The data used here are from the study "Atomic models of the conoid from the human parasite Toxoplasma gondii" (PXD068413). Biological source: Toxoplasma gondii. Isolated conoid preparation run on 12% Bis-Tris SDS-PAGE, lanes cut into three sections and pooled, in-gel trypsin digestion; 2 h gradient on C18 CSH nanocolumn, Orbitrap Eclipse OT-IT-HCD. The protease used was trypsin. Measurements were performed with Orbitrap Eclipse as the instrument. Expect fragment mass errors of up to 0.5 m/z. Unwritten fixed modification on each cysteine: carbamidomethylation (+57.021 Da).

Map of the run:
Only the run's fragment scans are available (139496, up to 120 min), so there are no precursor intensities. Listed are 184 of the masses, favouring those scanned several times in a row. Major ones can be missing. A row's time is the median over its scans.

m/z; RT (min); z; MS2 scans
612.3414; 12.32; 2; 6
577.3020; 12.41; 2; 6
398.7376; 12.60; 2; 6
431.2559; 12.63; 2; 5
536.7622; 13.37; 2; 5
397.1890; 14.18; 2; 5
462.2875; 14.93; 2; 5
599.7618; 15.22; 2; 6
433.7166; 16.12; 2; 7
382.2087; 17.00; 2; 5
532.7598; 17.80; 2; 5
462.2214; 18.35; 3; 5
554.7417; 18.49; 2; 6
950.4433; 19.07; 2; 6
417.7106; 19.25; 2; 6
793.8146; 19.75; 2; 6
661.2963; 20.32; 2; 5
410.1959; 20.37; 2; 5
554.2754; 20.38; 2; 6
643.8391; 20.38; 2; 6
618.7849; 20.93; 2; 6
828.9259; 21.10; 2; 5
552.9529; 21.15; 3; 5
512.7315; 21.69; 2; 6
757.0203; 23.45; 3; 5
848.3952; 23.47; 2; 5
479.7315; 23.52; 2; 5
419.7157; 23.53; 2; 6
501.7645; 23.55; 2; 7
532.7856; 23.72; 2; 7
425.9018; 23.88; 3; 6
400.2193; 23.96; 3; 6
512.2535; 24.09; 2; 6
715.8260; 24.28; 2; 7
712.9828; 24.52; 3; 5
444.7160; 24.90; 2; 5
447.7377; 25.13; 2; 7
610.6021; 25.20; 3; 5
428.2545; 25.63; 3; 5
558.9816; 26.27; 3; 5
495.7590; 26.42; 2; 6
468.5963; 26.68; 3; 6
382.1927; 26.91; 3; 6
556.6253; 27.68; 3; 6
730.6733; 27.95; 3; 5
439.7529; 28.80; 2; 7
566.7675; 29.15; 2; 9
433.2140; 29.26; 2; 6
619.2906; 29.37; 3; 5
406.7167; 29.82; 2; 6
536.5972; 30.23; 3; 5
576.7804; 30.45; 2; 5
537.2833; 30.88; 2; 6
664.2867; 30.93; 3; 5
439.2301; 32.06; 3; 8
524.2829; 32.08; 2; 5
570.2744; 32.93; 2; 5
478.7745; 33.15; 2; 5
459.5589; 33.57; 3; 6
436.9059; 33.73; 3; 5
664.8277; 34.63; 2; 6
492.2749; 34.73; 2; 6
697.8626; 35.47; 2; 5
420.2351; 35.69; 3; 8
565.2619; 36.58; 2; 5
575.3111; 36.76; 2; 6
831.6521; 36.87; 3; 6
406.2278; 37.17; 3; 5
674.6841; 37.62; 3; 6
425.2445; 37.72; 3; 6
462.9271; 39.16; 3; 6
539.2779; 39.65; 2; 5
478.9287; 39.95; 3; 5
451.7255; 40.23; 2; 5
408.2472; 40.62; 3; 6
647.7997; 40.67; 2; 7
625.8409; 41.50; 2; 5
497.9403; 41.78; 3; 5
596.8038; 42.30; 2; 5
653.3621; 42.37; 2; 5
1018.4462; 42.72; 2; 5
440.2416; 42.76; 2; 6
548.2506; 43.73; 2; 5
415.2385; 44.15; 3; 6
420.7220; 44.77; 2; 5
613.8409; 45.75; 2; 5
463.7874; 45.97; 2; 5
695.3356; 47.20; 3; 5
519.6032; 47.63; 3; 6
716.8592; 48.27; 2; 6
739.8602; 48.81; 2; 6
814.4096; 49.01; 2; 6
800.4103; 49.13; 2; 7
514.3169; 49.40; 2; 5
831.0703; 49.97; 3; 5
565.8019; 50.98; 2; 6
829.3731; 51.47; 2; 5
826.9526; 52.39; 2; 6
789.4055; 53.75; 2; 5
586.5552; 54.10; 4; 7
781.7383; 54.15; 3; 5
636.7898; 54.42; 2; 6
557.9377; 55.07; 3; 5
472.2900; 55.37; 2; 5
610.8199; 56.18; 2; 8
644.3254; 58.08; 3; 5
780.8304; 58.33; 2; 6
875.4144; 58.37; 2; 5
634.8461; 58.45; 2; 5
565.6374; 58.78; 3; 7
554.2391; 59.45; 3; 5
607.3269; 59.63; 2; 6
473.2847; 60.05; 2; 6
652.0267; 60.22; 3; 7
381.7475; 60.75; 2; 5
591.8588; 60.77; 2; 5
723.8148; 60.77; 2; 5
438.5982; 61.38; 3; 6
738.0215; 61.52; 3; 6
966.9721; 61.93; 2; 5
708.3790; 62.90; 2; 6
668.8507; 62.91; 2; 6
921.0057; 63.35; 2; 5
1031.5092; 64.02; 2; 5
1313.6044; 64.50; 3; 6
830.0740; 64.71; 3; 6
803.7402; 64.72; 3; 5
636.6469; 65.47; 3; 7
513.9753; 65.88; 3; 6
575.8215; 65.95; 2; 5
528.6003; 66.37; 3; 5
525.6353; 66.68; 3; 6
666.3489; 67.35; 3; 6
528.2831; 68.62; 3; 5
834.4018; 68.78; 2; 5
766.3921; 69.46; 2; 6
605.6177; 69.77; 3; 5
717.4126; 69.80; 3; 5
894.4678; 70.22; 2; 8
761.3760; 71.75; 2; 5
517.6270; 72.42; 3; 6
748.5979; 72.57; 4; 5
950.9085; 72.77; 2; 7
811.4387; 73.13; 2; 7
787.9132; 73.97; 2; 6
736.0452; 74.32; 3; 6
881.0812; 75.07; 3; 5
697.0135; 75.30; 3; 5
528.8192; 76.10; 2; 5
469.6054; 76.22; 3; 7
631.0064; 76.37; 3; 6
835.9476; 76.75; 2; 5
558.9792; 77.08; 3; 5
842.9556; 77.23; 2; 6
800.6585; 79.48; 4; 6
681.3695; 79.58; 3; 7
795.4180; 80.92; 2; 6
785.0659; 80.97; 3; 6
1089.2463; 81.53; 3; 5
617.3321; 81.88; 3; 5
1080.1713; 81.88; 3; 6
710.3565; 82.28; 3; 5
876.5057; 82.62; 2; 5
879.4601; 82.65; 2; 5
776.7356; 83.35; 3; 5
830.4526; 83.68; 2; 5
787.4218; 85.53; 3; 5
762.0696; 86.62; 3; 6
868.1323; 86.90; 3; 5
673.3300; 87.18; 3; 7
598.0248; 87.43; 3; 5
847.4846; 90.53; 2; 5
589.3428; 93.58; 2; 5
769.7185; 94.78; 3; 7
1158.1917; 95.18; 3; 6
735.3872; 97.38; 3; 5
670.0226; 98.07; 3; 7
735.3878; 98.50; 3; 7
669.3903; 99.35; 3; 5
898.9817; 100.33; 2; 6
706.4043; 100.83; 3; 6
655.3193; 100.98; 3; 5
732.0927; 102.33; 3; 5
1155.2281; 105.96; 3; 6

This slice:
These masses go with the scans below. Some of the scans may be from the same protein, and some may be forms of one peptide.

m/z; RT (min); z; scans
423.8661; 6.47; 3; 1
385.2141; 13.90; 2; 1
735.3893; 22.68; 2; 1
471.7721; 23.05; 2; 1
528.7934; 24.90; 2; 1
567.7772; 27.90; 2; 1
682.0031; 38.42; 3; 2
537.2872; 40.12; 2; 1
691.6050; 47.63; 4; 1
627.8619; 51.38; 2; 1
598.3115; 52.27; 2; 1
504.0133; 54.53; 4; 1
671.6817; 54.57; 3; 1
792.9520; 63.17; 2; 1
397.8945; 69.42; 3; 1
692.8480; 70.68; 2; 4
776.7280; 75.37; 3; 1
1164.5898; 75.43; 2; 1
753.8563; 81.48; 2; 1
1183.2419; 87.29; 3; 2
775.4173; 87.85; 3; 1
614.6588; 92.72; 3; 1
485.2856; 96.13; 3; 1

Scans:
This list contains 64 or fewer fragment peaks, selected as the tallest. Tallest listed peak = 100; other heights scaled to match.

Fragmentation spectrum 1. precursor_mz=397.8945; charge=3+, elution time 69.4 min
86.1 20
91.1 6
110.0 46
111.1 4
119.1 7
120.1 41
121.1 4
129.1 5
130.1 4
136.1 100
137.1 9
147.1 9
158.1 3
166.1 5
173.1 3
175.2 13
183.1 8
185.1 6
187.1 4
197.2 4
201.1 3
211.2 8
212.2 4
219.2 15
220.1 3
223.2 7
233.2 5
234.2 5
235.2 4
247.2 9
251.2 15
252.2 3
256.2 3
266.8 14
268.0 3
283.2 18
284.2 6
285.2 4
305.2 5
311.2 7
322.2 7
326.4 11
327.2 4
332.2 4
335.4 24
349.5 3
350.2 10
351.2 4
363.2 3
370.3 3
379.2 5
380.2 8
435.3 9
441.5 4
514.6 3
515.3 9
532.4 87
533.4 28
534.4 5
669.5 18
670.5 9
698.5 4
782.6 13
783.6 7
Marked peaks: 175.2 is y1+; 322.2 is y2+; 435.3 is y3+; 532.4 is y4+; 266.8 is y4++; 669.5 is y5+; 335.4 is y5++; 782.6 is y6+; 441.5 is y7++; 311.2 is b2+; 158.1 is y1-NH3+; 305.2 is y2-NH3+; 283.2 is a2+; 86.1 is Imm-L/I; 110.0 is Imm-H; 120.1 is Imm-F; 136.1 is Imm-Y; 533.4 is y4+ isotope; 670.5 is y5+ isotope; 783.6 is y6+ isotope
ID: YFVLHPLFR (prob. 99%)
Source protein: Transmembrane protein (TGME49_235660, S8EWF9)

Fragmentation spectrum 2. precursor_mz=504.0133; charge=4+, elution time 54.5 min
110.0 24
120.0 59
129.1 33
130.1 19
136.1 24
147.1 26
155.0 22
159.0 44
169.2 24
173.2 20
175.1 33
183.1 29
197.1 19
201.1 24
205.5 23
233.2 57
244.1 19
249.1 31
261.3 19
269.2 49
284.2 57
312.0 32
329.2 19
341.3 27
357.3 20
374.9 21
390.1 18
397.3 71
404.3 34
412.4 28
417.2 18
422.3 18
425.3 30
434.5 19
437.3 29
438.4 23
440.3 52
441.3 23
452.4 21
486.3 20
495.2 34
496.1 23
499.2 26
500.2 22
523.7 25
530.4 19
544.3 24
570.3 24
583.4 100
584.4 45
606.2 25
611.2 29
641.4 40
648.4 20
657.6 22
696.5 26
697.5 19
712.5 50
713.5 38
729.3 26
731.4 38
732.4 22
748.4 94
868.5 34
Marked peaks: 147.1 is y1+; 412.4 is y3+; 499.2 is y4+; 570.3 is y5+; 641.4 is y6+; 712.5 is y7+; 868.5 is y9+; 425.3 is y13+++; 440.3 is b4+; 129.1 is y1-H2O+; 422.3 is b4-H2O+; 269.2 is b5++ or b2-NH3+; 110.0 is Imm-H; 120.0 is Imm-F
ID: ERPGPFGGSLFGVAAASHQK (prob. 99%)
Source protein: Uncharacterized protein (TGME49_254570, S8GSZ6)

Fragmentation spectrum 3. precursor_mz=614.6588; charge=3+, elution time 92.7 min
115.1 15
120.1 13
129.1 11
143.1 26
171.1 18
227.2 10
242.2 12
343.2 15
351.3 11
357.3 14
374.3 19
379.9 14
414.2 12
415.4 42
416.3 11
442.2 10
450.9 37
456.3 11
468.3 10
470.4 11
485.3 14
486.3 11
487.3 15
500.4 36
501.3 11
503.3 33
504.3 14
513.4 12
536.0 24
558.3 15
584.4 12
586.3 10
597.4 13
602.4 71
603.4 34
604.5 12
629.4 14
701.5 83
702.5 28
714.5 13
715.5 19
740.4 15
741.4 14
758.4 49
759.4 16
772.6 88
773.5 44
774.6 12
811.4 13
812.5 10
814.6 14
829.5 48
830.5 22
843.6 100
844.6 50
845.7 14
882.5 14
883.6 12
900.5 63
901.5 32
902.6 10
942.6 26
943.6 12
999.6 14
Marked peaks: 374.3 is y3+; 503.3 is y4+; 602.4 is y5+; 701.5 is y6+; 351.3 is y6++; 772.6 is y7+; 843.6 is y8+; 942.6 is y9+; 143.1 is b2+; 487.3 is b5+; 558.3 is b6+; 629.4 is b7+; 758.4 is b8+; 829.5 is b9+; 415.4 is b9++; 900.5 is b10+; 450.9 is b10++; 999.6 is b11+; 500.4 is b11++; 536.0 is b12++; 242.2 is y2-H2O+; 357.3 is y3-NH3+; 485.3 is y4-H2O+; 584.4 is y5-H2O+; 740.4 is b8-H2O+; 811.4 is b9-H2O+; 882.5 is b10-H2O+; 115.1 is a2+; 504.3 is y4+ isotope; 603.4 is y5+ isotope; 702.5 is y6+ isotope; 759.4 is b8+ isotope; 773.5 is y7+ isotope; 830.5 is b9+ isotope; 844.6 is y8+ isotope; 901.5 is b10+ isotope; 943.6 is y9+ isotope
ID: AASQEAAEAAVAAVVENLK (prob. 99%)
Source protein: Uncharacterized protein (TGME49_254570, S8GSZ6)

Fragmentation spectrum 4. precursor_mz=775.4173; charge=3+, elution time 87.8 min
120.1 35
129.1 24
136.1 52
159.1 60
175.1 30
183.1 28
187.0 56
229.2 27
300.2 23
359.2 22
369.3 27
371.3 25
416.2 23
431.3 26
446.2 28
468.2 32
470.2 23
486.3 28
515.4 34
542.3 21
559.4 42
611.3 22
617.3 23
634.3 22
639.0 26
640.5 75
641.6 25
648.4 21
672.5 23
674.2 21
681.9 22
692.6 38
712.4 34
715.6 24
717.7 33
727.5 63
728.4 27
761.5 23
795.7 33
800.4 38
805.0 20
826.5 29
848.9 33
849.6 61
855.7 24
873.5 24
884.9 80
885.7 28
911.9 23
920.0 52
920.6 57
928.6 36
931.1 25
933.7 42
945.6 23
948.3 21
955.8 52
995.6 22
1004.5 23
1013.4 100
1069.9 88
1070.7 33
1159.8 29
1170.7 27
Marked peaks: 175.1 is y1+; 431.3 is y3+; 559.4 is y4+; 672.5 is y5+; 800.4 is y6+; 928.6 is y7+; 1170.7 is y9+; 848.9 is y14++; 884.9 is y15++; 920.0 is y16++; 955.8 is y17++; 1013.4 is y18++; 1069.9 is y19++; 187.0 is b2+; 300.2 is b3+; 486.3 is b5+; 542.3 is y4-NH3+; 159.1 is a2+
ID: SVLDAAAAQAQKEIQQLQQQR (prob. 99%)
Source protein: Uncharacterized protein (TGME49_254570, S8GSZ6)

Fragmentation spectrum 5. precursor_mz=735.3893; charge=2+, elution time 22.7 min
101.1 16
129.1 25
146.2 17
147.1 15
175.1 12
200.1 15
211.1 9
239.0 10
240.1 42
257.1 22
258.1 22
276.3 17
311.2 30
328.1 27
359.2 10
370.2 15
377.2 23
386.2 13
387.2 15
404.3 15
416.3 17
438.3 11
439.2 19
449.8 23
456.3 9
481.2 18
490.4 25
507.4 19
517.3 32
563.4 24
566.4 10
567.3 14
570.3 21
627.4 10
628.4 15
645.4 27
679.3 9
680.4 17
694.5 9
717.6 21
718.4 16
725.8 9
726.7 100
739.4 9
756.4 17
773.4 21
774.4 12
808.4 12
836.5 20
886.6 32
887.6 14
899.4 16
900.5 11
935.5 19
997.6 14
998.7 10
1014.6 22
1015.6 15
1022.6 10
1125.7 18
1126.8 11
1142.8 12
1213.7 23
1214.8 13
Marked peaks: 147.1 is y1+; 276.3 is y2+; 404.3 is y3+; 517.3 is y4+; 645.4 is y5+; 773.4 is y6+; 886.6 is y7+; 1014.6 is y8+; 1142.8 is y9+; 1213.7 is y10+; 257.1 is b2+; 328.1 is b3+; 456.3 is b4+; 386.2 is y3-H2O+; 628.4 is y5-NH3+; 756.4 is y6-NH3+; 239.0 is b2-H2O+; 240.1 is b2-NH3+; 311.2 is b3-NH3+; 438.3 is b4-H2O+; 439.2 is b4-NH3+; 566.4 is b5-H2O+; 567.3 is b5-NH3+; 679.3 is b6-H2O+; 680.4 is b6-NH3+; 808.4 is b7-NH3+; 935.5 is b8-H2O+; 101.1 is a1+; 387.2 is y3-NH3+ or y6++; 726.7 is precursor-H2O++; 774.4 is y6+ isotope; 887.6 is y7+ isotope; 1015.6 is y8+ isotope; 1214.8 is y10+ isotope
ID: QQAQQLQQLQEK (prob. 99%)
Source protein: Uncharacterized protein (TGME49_254570, S8GSZ6)

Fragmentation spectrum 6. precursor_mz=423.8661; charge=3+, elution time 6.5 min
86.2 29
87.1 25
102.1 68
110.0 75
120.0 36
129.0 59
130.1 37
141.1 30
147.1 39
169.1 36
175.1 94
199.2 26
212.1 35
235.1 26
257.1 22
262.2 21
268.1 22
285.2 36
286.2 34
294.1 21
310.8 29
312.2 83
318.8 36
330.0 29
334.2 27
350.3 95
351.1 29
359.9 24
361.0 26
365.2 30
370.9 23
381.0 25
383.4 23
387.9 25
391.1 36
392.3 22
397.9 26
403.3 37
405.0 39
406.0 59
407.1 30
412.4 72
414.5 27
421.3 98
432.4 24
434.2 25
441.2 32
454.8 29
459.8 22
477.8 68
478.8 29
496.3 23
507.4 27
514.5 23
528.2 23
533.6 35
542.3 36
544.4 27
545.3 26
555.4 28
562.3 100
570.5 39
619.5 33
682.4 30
Marked peaks: 175.1 is y1+; 312.2 is y2+; 441.2 is y3+; 421.3 is y6++; 477.8 is y7++; 542.3 is y8++; 381.0 is y9+++; 294.1 is y2-H2O+; 102.1 is a1+; 86.2 is Imm-L/I; 110.0 is Imm-H
ID: EGEIRDEEHR (prob. 99%)
Source protein: Uncharacterized protein (TGME49_254570, S8GSZ6)

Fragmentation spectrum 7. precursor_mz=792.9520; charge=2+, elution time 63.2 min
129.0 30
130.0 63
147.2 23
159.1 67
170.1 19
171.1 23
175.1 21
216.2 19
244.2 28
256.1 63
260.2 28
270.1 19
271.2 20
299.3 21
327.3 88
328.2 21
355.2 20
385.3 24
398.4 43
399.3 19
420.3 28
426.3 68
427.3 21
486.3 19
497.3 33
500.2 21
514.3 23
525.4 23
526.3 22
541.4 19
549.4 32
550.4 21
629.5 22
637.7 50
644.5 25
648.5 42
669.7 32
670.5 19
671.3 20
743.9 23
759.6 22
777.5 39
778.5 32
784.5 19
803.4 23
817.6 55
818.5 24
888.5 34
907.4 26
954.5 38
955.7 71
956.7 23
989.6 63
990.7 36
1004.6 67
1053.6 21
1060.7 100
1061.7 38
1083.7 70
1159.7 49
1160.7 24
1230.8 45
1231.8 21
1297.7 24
Marked peaks: 147.2 is y1+; 817.6 is y8+; 888.5 is y9+; 989.6 is y10+; 1060.7 is y11+; 1159.7 is y12+; 1230.8 is y13+; 256.1 is b3+; 355.2 is b4+; 426.3 is b5+; 525.4 is b6+; 398.4 is a5+; 427.3 is b5+ isotope; 818.5 is y8+ isotope; 990.7 is y10+ isotope; 1061.7 is y11+ isotope; 1160.7 is y12+ isotope; 1231.8 is y13+ isotope
ID: VGVVAVATAGQALEATK (prob. 99%)
Source protein: Uncharacterized protein (TGME49_254570, S8GSZ6)

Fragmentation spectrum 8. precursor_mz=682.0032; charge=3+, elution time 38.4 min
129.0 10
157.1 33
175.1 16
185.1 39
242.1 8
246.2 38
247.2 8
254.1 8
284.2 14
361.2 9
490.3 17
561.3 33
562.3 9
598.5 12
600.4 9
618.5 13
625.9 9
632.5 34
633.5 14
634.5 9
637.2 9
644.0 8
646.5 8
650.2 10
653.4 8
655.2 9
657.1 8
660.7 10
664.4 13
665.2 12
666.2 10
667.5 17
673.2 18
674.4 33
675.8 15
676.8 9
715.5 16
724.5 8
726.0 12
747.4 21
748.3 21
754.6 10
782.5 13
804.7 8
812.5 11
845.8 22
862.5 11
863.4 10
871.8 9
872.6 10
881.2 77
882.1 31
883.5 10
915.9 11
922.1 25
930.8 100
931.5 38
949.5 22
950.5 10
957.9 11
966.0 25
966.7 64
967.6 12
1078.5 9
Marked peaks: 175.1 is y1+; 246.2 is y2+; 361.2 is y3+; 490.3 is y4+; 561.3 is y5+; 632.5 is y6+; 747.4 is y7+; 862.5 is y8+; 949.5 is y9+; 1078.5 is y10+; 881.2 is y17++; 930.8 is y18++; 966.0 is y19++; 185.1 is b2+; 284.2 is b3+; 598.5 is b6+; 782.5 is b8+; 966.7 is b10+; 667.5 is a7+; 754.6 is a8+; 157.1 is y1-H2O+ or a2+; 562.3 is y5+ isotope; 633.5 is y6+ isotope; 950.5 is y9+ isotope; 967.6 is b10+ isotope
ID: LAVASRPSLAESDDAAEDAR (prob. 99%)
Source protein: Uncharacterized protein (TGME49_254570, S8GSZ6)

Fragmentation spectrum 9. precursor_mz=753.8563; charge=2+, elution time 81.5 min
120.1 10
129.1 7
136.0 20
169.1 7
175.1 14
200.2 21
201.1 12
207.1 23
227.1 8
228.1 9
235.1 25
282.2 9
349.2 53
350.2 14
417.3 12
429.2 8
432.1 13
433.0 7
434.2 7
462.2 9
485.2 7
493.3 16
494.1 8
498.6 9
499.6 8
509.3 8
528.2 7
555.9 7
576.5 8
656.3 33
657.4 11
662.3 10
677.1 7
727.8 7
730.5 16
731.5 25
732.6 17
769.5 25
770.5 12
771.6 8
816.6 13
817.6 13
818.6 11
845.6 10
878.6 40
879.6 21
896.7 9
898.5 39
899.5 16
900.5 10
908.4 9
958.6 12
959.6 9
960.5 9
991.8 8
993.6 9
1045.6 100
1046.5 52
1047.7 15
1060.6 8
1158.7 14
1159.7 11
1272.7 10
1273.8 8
Marked peaks: 175.1 is y1+; 493.3 is y4+; 656.3 is y5+; 769.5 is y6+; 898.5 is y7+; 1045.6 is y8+; 1158.7 is y9+; 1272.7 is y10+; 235.1 is b2+; 349.2 is b3+; 462.2 is b4+; 207.1 is a2+; 434.2 is a4+; 120.1 is Imm-F; 136.0 is Imm-Y; 350.2 is b3+ isotope; 657.4 is y5+ isotope; 770.5 is y6+ isotope; 899.5 is y7+ isotope; 1046.5 is y8+ isotope; 1159.7 is y9+ isotope; 1273.8 is y10+ isotope
ID: AYNIFELYCTGR (prob. 99%)
Source protein: Transmembrane protein (TGME49_235660, S8EWF9)

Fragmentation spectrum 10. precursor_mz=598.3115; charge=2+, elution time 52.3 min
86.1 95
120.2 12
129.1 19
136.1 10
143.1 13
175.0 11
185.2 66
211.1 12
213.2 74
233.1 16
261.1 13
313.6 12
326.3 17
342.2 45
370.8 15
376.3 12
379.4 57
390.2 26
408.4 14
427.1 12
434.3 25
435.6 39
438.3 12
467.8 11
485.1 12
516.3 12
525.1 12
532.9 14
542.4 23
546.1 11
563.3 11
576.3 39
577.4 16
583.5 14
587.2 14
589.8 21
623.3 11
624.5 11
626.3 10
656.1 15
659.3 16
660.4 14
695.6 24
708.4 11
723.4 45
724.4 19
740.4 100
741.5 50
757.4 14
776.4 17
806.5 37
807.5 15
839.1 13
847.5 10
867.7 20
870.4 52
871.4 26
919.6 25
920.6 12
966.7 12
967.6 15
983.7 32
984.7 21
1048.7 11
Marked peaks: 175.0 is y1+; 390.2 is y3+; 576.3 is y5+; 723.4 is y6+; 870.4 is y7+; 435.6 is y7++; 983.7 is y8+; 213.2 is b2+; 326.3 is b3+; 806.5 is b7+; 185.2 is a2+; 120.2 is Imm-F; 577.4 is y5+ isotope; 724.4 is y6+ isotope; 807.5 is b7+ isotope; 871.4 is y7+ isotope; 984.7 is y8+ isotope
ID: LVLFM[+15.9949]ADQSR (prob. 99%)
Source protein: Transmembrane protein (TGME49_235660, S8EWF9)

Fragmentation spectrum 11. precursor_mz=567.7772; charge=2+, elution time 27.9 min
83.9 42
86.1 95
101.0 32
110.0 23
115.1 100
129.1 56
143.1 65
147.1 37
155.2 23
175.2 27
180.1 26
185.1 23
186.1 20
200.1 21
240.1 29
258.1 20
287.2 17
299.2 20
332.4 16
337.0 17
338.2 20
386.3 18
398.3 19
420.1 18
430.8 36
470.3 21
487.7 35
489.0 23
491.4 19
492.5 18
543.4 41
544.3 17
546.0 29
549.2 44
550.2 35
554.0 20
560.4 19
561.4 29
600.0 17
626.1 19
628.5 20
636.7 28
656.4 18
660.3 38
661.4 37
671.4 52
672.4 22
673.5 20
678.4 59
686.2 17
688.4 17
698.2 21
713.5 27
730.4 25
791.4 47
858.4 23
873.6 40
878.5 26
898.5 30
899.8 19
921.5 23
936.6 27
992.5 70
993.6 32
Marked peaks: 147.1 is y1+; 420.1 is y3+; 549.2 is y4+; 678.4 is y5+; 791.4 is y6+; 878.5 is y7+; 992.5 is y9+; 143.1 is b2+; 200.1 is b3+; 129.1 is y1-H2O+; 115.1 is a2+; 86.1 is Imm-L/I; 993.6 is y9+ isotope
ID: AAGGSLEECLK (prob. 99%)
Source protein: Uncharacterized protein (TGME49_254570, S8GSZ6)

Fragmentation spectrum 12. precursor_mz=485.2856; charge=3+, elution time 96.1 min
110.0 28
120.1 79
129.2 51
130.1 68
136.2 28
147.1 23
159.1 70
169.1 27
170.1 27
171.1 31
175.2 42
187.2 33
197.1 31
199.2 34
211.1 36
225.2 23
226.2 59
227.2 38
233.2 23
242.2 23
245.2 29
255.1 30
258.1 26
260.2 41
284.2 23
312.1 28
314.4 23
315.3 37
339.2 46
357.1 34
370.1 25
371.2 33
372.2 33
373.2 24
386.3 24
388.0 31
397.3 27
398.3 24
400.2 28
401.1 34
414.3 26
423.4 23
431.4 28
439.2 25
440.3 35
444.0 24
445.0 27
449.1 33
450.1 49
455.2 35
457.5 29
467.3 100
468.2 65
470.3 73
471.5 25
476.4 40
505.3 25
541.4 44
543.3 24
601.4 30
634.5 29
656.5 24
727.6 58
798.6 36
Marked peaks: 147.1 is y1+; 260.2 is y2+; 470.3 is y4+; 541.4 is y5+; 798.6 is y8+; 400.2 is y8++; 171.1 is b2+; 357.1 is b4+; 543.3 is b5+; 656.5 is b6+; 457.5 is b9++; 129.2 is y1-H2O+; 242.2 is y2-H2O+; 258.1 is a3+; 727.6 is y7+ or b7+; 159.1 is Imm-W; 471.5 is y4+ isotope
ID: VADAWIASVAPLLK (prob. 99%)
Source protein: Transmembrane protein (TGME49_235660, S8EWF9)

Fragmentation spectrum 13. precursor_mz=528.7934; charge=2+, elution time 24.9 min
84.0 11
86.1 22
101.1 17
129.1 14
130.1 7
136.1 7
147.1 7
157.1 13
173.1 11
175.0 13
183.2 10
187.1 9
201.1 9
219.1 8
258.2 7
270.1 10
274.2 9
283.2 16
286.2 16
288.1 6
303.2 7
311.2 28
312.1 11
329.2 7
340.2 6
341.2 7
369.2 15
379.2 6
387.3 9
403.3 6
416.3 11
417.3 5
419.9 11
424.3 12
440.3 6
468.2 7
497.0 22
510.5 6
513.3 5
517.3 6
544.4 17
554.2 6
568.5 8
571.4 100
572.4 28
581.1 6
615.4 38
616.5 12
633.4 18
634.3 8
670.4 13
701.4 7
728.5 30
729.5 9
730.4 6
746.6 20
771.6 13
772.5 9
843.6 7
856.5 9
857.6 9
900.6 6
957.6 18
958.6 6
Marked peaks: 175.0 is y1+; 303.2 is y2+; 416.3 is y3+; 544.4 is y4+; 615.4 is y5+; 728.5 is y6+; 856.5 is y7+; 201.1 is b2+; 329.2 is b3+; 513.3 is b5+; 157.1 is y1-H2O+; 286.2 is y2-NH3+; 183.2 is b2-H2O+; 311.2 is b3-H2O+; 424.3 is b4-H2O+; 173.1 is a2+; 86.1 is Imm-L/I; 616.5 is y5+ isotope; 729.5 is y6+ isotope
ID: EAQLAQLQR (prob. 99%)
Source protein: Uncharacterized protein (TGME49_254570, S8GSZ6)

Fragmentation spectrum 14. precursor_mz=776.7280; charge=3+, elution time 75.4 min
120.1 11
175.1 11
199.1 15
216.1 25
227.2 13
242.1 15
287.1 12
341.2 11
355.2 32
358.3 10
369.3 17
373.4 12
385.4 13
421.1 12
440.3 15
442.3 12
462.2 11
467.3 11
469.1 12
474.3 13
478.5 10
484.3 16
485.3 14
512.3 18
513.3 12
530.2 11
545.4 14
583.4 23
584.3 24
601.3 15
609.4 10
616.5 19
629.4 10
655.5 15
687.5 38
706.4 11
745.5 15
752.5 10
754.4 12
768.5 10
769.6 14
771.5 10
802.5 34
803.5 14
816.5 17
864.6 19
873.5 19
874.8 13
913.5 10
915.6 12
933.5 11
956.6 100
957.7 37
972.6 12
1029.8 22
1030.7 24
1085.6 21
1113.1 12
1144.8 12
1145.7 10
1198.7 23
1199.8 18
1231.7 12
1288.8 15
Marked peaks: 373.4 is y3+; 474.3 is y4+; 545.4 is y5+; 616.5 is y6+; 687.5 is y7+; 802.5 is y8+; 915.6 is y9+; 972.6 is y10+; 1029.8 is y11+; 1144.8 is y12+; 1231.7 is y13+; 1288.8 is y14+; 864.6 is y19++; 216.1 is b2+; 287.1 is b3+; 358.3 is b4+; 530.2 is b6+; 601.3 is b7+; 769.6 is b9+; 355.2 is y3-H2O+; 199.1 is b2-NH3+; 341.2 is b4-NH3+; 442.3 is b5-NH3+; 512.3 is b6-H2O+; 583.4 is b7-H2O+; 803.5 is y8+ isotope; 1145.7 is y12+ isotope
ID: NTAATAAPAAEAGSDGGLDAAATLLK (prob. 99%)
Source protein: Uncharacterized protein (TGME49_254570, S8GSZ6)

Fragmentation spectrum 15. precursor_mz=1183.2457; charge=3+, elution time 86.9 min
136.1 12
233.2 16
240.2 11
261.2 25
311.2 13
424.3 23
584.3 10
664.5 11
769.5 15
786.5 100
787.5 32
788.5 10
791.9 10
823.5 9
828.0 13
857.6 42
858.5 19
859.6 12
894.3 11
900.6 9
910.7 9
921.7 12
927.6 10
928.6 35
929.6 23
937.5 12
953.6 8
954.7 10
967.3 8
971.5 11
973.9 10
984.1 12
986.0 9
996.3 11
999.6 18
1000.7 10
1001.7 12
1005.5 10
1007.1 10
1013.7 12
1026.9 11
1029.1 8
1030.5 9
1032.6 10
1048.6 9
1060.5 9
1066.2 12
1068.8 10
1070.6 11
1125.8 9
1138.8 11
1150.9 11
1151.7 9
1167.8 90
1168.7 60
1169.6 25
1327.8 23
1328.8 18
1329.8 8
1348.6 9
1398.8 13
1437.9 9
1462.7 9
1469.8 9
Marked peaks: 786.5 is y8+; 857.6 is y9+; 928.6 is y10+; 999.6 is y11+; 1070.6 is y12+; 1167.8 is y13+; 1327.8 is y14+; 664.5 is y14++; 1398.8 is y15+; 1469.8 is y16+; 1348.6 is y28++; 1462.7 is y30++; 261.2 is b2+; 424.3 is b3+; 953.6 is b17++; 769.5 is y8-NH3+; 1066.2 is b20-H2O++; 136.1 is Imm-Y; 787.5 is y8+ isotope; 858.5 is y9+ isotope; 929.6 is y10+ isotope; 1000.7 is y11+ isotope; 1168.7 is y13+ isotope; 1328.8 is y14+ isotope
ID: FIYLSDICSSLHPSTLATAAACPAAAAPGASANNR picked at isotope +1 (prob. 45%) or FLYLSDICSSLHPSTLATAAACPAAAAPGASANNR picked at isotope +1 (prob. 45%)
Source protein: Transmembrane protein (TGME49_235660, S8EWF9)

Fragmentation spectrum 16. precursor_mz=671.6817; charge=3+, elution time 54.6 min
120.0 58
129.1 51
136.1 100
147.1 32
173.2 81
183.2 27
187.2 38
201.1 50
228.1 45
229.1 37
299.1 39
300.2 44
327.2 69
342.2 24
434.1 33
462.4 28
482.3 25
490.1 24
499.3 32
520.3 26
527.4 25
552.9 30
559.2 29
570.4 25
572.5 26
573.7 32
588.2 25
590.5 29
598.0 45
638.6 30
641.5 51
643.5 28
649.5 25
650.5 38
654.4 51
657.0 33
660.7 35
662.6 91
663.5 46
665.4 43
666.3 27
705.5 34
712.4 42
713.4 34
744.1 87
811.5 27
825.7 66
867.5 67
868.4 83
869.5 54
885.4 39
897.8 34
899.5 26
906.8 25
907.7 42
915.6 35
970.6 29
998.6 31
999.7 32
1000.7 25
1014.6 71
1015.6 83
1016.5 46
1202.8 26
Same neutral mass as scan 2, in a different charge state and at about the same time. Shared peaks include scan 2's y1+, y4+, y5+, y6+, y7+ and y9+.
Marked peaks: 147.1 is y1+; 499.3 is y4+; 570.4 is y5+; 641.5 is y6+; 712.4 is y7+; 811.5 is y8+; 868.4 is y9+; 1015.6 is y10+; 665.4 is y14++; 885.4 is b9+; 573.7 is b11++; 482.3 is y4-NH3+; 183.2 is b3-H2O++; 520.3 is b5-NH3+; 970.6 is a10+; 120.0 is Imm-F; 869.5 is y9+ isotope; 1016.5 is y10+ isotope
ID: ERPGPFGGSLFGVAAASHQK (prob. 99%)
Source protein: Uncharacterized protein (TGME49_254570, S8GSZ6)

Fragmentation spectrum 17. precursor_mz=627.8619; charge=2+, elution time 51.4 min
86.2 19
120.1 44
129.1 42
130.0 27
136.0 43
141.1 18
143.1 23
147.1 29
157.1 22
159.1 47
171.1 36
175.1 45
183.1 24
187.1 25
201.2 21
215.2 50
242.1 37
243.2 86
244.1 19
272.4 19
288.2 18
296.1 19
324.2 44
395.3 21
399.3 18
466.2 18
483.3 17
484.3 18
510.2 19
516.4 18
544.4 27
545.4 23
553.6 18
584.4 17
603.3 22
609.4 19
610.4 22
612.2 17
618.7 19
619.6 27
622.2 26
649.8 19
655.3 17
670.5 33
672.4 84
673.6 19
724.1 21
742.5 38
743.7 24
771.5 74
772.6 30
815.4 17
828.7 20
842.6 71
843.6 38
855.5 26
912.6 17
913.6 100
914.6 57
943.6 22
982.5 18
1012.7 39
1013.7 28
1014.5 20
Marked peaks: 175.1 is y1+; 288.2 is y2+; 544.4 is y4+; 672.4 is y5+; 771.5 is y6+; 842.6 is y7+; 913.6 is y8+; 1012.7 is y9+; 243.2 is b2+; 484.3 is b5+; 157.1 is y1-H2O+; 399.3 is y3-NH3+; 324.2 is b3-H2O+; 395.3 is b4-H2O+; 215.2 is a2+; 86.2 is Imm-L/I; 673.6 is y5+ isotope; 772.6 is y6+ isotope; 843.6 is y7+ isotope; 914.6 is y8+ isotope; 1013.7 is y9+ isotope
ID: ELVAAVQQQLR (prob. 99%)
Source protein: Uncharacterized protein (TGME49_254570, S8GSZ6)

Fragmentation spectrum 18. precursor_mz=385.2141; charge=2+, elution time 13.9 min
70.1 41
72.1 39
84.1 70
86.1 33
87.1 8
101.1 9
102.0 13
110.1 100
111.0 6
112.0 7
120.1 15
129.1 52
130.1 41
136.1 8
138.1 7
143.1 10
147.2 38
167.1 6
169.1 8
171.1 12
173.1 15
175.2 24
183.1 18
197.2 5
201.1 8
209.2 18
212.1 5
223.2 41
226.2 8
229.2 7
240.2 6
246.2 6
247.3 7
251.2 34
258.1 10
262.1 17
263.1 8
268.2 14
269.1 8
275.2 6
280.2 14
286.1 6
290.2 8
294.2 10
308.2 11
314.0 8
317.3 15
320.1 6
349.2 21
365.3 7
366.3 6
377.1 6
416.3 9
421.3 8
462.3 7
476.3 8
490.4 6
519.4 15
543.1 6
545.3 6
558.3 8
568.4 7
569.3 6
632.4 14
Marked peaks: 147.2 is y1+; 262.1 is y2+; 349.2 is y3+; 462.3 is y4+; 519.4 is y5+; 632.4 is y6+; 251.2 is b2+; 308.2 is b3+; 421.3 is b4+; 129.1 is y1-H2O+; 290.2 is b3-H2O+; 223.2 is a2+; 280.2 is a3+; 86.1 is Imm-L/I
ID: HLGLSDK (prob. 99%)
Source protein: Transmembrane protein (TGME49_235660, S8EWF9)

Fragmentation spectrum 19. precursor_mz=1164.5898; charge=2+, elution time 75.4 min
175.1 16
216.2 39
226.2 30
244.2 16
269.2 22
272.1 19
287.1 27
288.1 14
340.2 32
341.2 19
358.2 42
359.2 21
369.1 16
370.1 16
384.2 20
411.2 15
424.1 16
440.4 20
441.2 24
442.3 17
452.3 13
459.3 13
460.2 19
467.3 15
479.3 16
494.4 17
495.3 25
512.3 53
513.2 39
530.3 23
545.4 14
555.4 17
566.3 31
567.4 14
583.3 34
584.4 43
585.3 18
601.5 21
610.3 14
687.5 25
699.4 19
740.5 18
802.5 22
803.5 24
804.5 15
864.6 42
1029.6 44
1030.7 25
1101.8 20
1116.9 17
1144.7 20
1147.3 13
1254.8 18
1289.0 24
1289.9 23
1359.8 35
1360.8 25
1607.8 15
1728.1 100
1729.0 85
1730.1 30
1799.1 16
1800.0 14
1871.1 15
The same neutral mass as scan 14, at another charge and at about the same time. The peaks in common include scan 14's b6+, b7+, y5+, y7+, y8+, y11+, y12+ and y19++.
Marked peaks: 545.4 is y5+; 687.5 is y7+; 802.5 is y8+; 1029.6 is y11+; 1144.7 is y12+; 1359.8 is y15+; 1728.1 is y19+; 864.6 is y19++; 1799.1 is y20+; 216.2 is b2+; 287.1 is b3+; 358.2 is b4+; 459.3 is b5+; 530.3 is b6+; 601.5 is b7+; 269.2 is b3-H2O+; 340.2 is b4-H2O+; 441.2 is b5-H2O+; 512.3 is b6-H2O+; 583.3 is b7-H2O+; 584.4 is b7-NH3+; 585.3 is b7-NH3+ isotope; 1030.7 is y11+ isotope; 1360.8 is y15+ isotope; 1729.0 is y19+ isotope; 1800.0 is y20+ isotope
ID: NTAATAAPAAEAGSDGGLDAAATLLK (prob. 99%)
Source protein: Uncharacterized protein (TGME49_254570, S8GSZ6)

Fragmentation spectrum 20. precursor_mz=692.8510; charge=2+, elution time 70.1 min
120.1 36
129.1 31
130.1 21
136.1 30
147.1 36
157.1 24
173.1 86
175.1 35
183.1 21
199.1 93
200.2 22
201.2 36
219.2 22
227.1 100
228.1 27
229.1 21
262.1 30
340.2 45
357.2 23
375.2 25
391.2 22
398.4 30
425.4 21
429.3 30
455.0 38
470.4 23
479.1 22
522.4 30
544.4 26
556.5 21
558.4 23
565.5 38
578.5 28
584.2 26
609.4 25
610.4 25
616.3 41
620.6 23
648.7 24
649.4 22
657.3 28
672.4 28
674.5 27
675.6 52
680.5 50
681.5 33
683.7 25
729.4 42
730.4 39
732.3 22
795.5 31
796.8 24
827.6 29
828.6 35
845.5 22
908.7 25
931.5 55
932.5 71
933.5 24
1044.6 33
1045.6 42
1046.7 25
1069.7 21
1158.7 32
Marked peaks: -
ID: unassigned

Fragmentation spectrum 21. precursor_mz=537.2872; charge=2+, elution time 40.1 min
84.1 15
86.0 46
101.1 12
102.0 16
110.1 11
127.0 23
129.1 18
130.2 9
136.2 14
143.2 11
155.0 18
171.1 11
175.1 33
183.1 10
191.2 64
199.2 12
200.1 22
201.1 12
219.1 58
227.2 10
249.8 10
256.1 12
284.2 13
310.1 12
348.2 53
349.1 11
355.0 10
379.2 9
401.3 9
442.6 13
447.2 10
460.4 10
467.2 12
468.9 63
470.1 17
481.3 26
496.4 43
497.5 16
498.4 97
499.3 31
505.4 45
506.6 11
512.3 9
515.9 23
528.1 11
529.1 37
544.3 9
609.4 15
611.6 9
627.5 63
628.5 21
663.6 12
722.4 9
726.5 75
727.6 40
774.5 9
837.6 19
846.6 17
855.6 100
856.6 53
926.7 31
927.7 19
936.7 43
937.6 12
Marked peaks: 175.1 is y1+; 401.3 is y3+; 498.4 is y4+; 249.8 is y4++; 627.5 is y5+; 726.5 is y6+; 855.6 is y7+; 926.7 is y8+; 219.1 is b2+; 348.2 is b3+; 447.2 is b4+; 609.4 is y5-H2O+; 837.6 is y7-H2O+; 191.2 is a2+; 86.0 is Imm-L/I; 499.3 is y4+ isotope; 628.5 is y5+ isotope; 727.6 is y6+ isotope; 856.6 is y7+ isotope; 927.7 is y8+ isotope
ID: M[+15.9949]AEVEPLLR (prob. 99%)
Source protein: Transmembrane protein (TGME49_235660, S8EWF9)

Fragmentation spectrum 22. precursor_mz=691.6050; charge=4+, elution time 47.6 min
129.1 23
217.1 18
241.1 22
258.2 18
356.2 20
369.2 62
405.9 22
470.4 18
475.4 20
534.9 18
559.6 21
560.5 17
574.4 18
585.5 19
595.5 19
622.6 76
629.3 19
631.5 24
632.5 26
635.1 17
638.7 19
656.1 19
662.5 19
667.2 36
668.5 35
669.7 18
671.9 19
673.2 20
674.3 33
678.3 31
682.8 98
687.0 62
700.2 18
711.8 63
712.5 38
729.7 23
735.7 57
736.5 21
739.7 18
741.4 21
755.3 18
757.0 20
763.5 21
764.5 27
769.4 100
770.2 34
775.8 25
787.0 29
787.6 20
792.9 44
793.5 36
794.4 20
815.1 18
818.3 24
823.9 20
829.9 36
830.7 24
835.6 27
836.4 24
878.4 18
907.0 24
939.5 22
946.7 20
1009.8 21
Marked peaks: 475.4 is y4+; 574.4 is y5+; 405.9 is y7++; 939.5 is y8+; 470.4 is y8++; 534.9 is y9++; 585.5 is y10++; 700.2 is y12++; 764.5 is y13++; 946.7 is y16++; 631.5 is y16+++; 735.7 is y19+++; 769.4 is y20+++; 792.9 is y21+++; 835.6 is y22+++; 682.8 is b12++; 129.1 is y1-H2O+; 241.1 is b2-H2O+; 369.2 is b3-H2O+; 687.0 is precursor-H2O++++
ID: EEQATALQHKVETQTEEVHVLQSK picked at isotope +1 (prob. 99%)
Source protein: Uncharacterized protein (TGME49_254570, S8GSZ6)

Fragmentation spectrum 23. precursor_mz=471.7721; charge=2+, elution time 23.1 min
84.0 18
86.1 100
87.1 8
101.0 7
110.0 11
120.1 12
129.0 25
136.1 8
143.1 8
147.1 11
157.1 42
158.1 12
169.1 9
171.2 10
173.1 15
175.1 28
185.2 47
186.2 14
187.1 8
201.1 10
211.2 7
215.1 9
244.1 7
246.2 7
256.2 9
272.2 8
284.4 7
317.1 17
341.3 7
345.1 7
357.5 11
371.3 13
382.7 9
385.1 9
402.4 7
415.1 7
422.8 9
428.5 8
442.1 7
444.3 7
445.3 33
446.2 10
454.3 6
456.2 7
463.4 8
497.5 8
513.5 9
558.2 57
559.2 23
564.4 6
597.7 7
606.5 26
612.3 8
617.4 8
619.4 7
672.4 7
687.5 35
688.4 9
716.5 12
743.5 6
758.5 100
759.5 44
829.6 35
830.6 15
Marked peaks: 175.1 is y1+; 246.2 is y2+; 317.1 is y3+; 445.3 is y4+; 558.2 is y5+; 687.5 is y6+; 758.5 is y7+; 829.6 is y8+; 185.2 is b2+; 256.2 is b3+; 385.1 is b4+; 157.1 is a2+ or y1-H2O+; 446.2 is y4+ isotope; 559.2 is y5+ isotope; 688.4 is y6+ isotope; 759.5 is y7+ isotope; 830.6 is y8+ isotope
ID: LAAELQAAR (prob. 99%)
Source protein: Uncharacterized protein (TGME49_254570, S8GSZ6)

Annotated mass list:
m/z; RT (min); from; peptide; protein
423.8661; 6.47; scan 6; EGEIRDEEHR; Uncharacterized protein (S8GSZ6)
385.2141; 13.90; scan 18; HLGLSDK; Transmembrane protein (S8EWF9)
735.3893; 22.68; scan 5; QQAQQLQQLQEK; Uncharacterized protein (S8GSZ6)
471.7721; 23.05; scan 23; LAAELQAAR; Uncharacterized protein (S8GSZ6)
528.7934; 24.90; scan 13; EAQLAQLQR; Uncharacterized protein (S8GSZ6)
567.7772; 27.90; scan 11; AAGGSLEECLK; Uncharacterized protein (S8GSZ6)
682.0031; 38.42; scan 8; LAVASRPSLAESDDAAEDAR; Uncharacterized protein (S8GSZ6)
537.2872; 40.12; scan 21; M[+15.9949]AEVEPLLR; Transmembrane protein (S8EWF9)
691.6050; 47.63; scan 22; EEQATALQHKVETQTEEVHVLQSK picked at isotope +1; Uncharacterized protein (S8GSZ6)
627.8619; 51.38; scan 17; ELVAAVQQQLR; Uncharacterized protein (S8GSZ6)
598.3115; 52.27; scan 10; LVLFM[+15.9949]ADQSR; Transmembrane protein (S8EWF9)
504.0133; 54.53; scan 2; ERPGPFGGSLFGVAAASHQK; Uncharacterized protein (S8GSZ6)
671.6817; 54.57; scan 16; ERPGPFGGSLFGVAAASHQK; Uncharacterized protein (S8GSZ6)
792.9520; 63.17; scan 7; VGVVAVATAGQALEATK; Uncharacterized protein (S8GSZ6)
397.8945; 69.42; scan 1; YFVLHPLFR; Transmembrane protein (S8EWF9)
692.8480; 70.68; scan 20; unlabelled; -
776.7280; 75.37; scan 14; NTAATAAPAAEAGSDGGLDAAATLLK; Uncharacterized protein (S8GSZ6)
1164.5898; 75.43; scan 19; NTAATAAPAAEAGSDGGLDAAATLLK; Uncharacterized protein (S8GSZ6)
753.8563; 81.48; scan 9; AYNIFELYCTGR; Transmembrane protein (S8EWF9)
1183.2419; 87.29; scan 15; FIYLSDICSSLHPSTLATAAACPAAAAPGASANNR picked at isotope +1 (I or L uncertain); Transmembrane protein (S8EWF9)
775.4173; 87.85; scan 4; SVLDAAAAQAQKEIQQLQQQR; Uncharacterized protein (S8GSZ6)
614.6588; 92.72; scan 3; AASQEAAEAAVAAVVENLK; Uncharacterized protein (S8GSZ6)
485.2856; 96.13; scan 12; VADAWIASVAPLLK; Transmembrane protein (S8EWF9)

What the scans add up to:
- Scans 1, 9, 10, 12, 15, 18 and 21: 7 peptides of Transmembrane protein (TGME49_235660, S8EWF9). These scans cover residues 255-268, 285-296, 317-325, 423-457 and 474-499 of its 573 residues.
- Scans 2, 3, 4, 5, 6, 7, 8, 11, 13, 14, 16, 17, 19, 22 and 23: 13 peptides of Uncharacterized protein (TGME49_254570, S8GSZ6). These scans cover residues 550-569, 629-637, 655-665, 681-700, 916-939, 1003-1013, 1114-1132, 1240-1265, 1473-1484, 1557-1573, 1587-1607, 1666-1674 and 1709-1718 of its 1972 residues.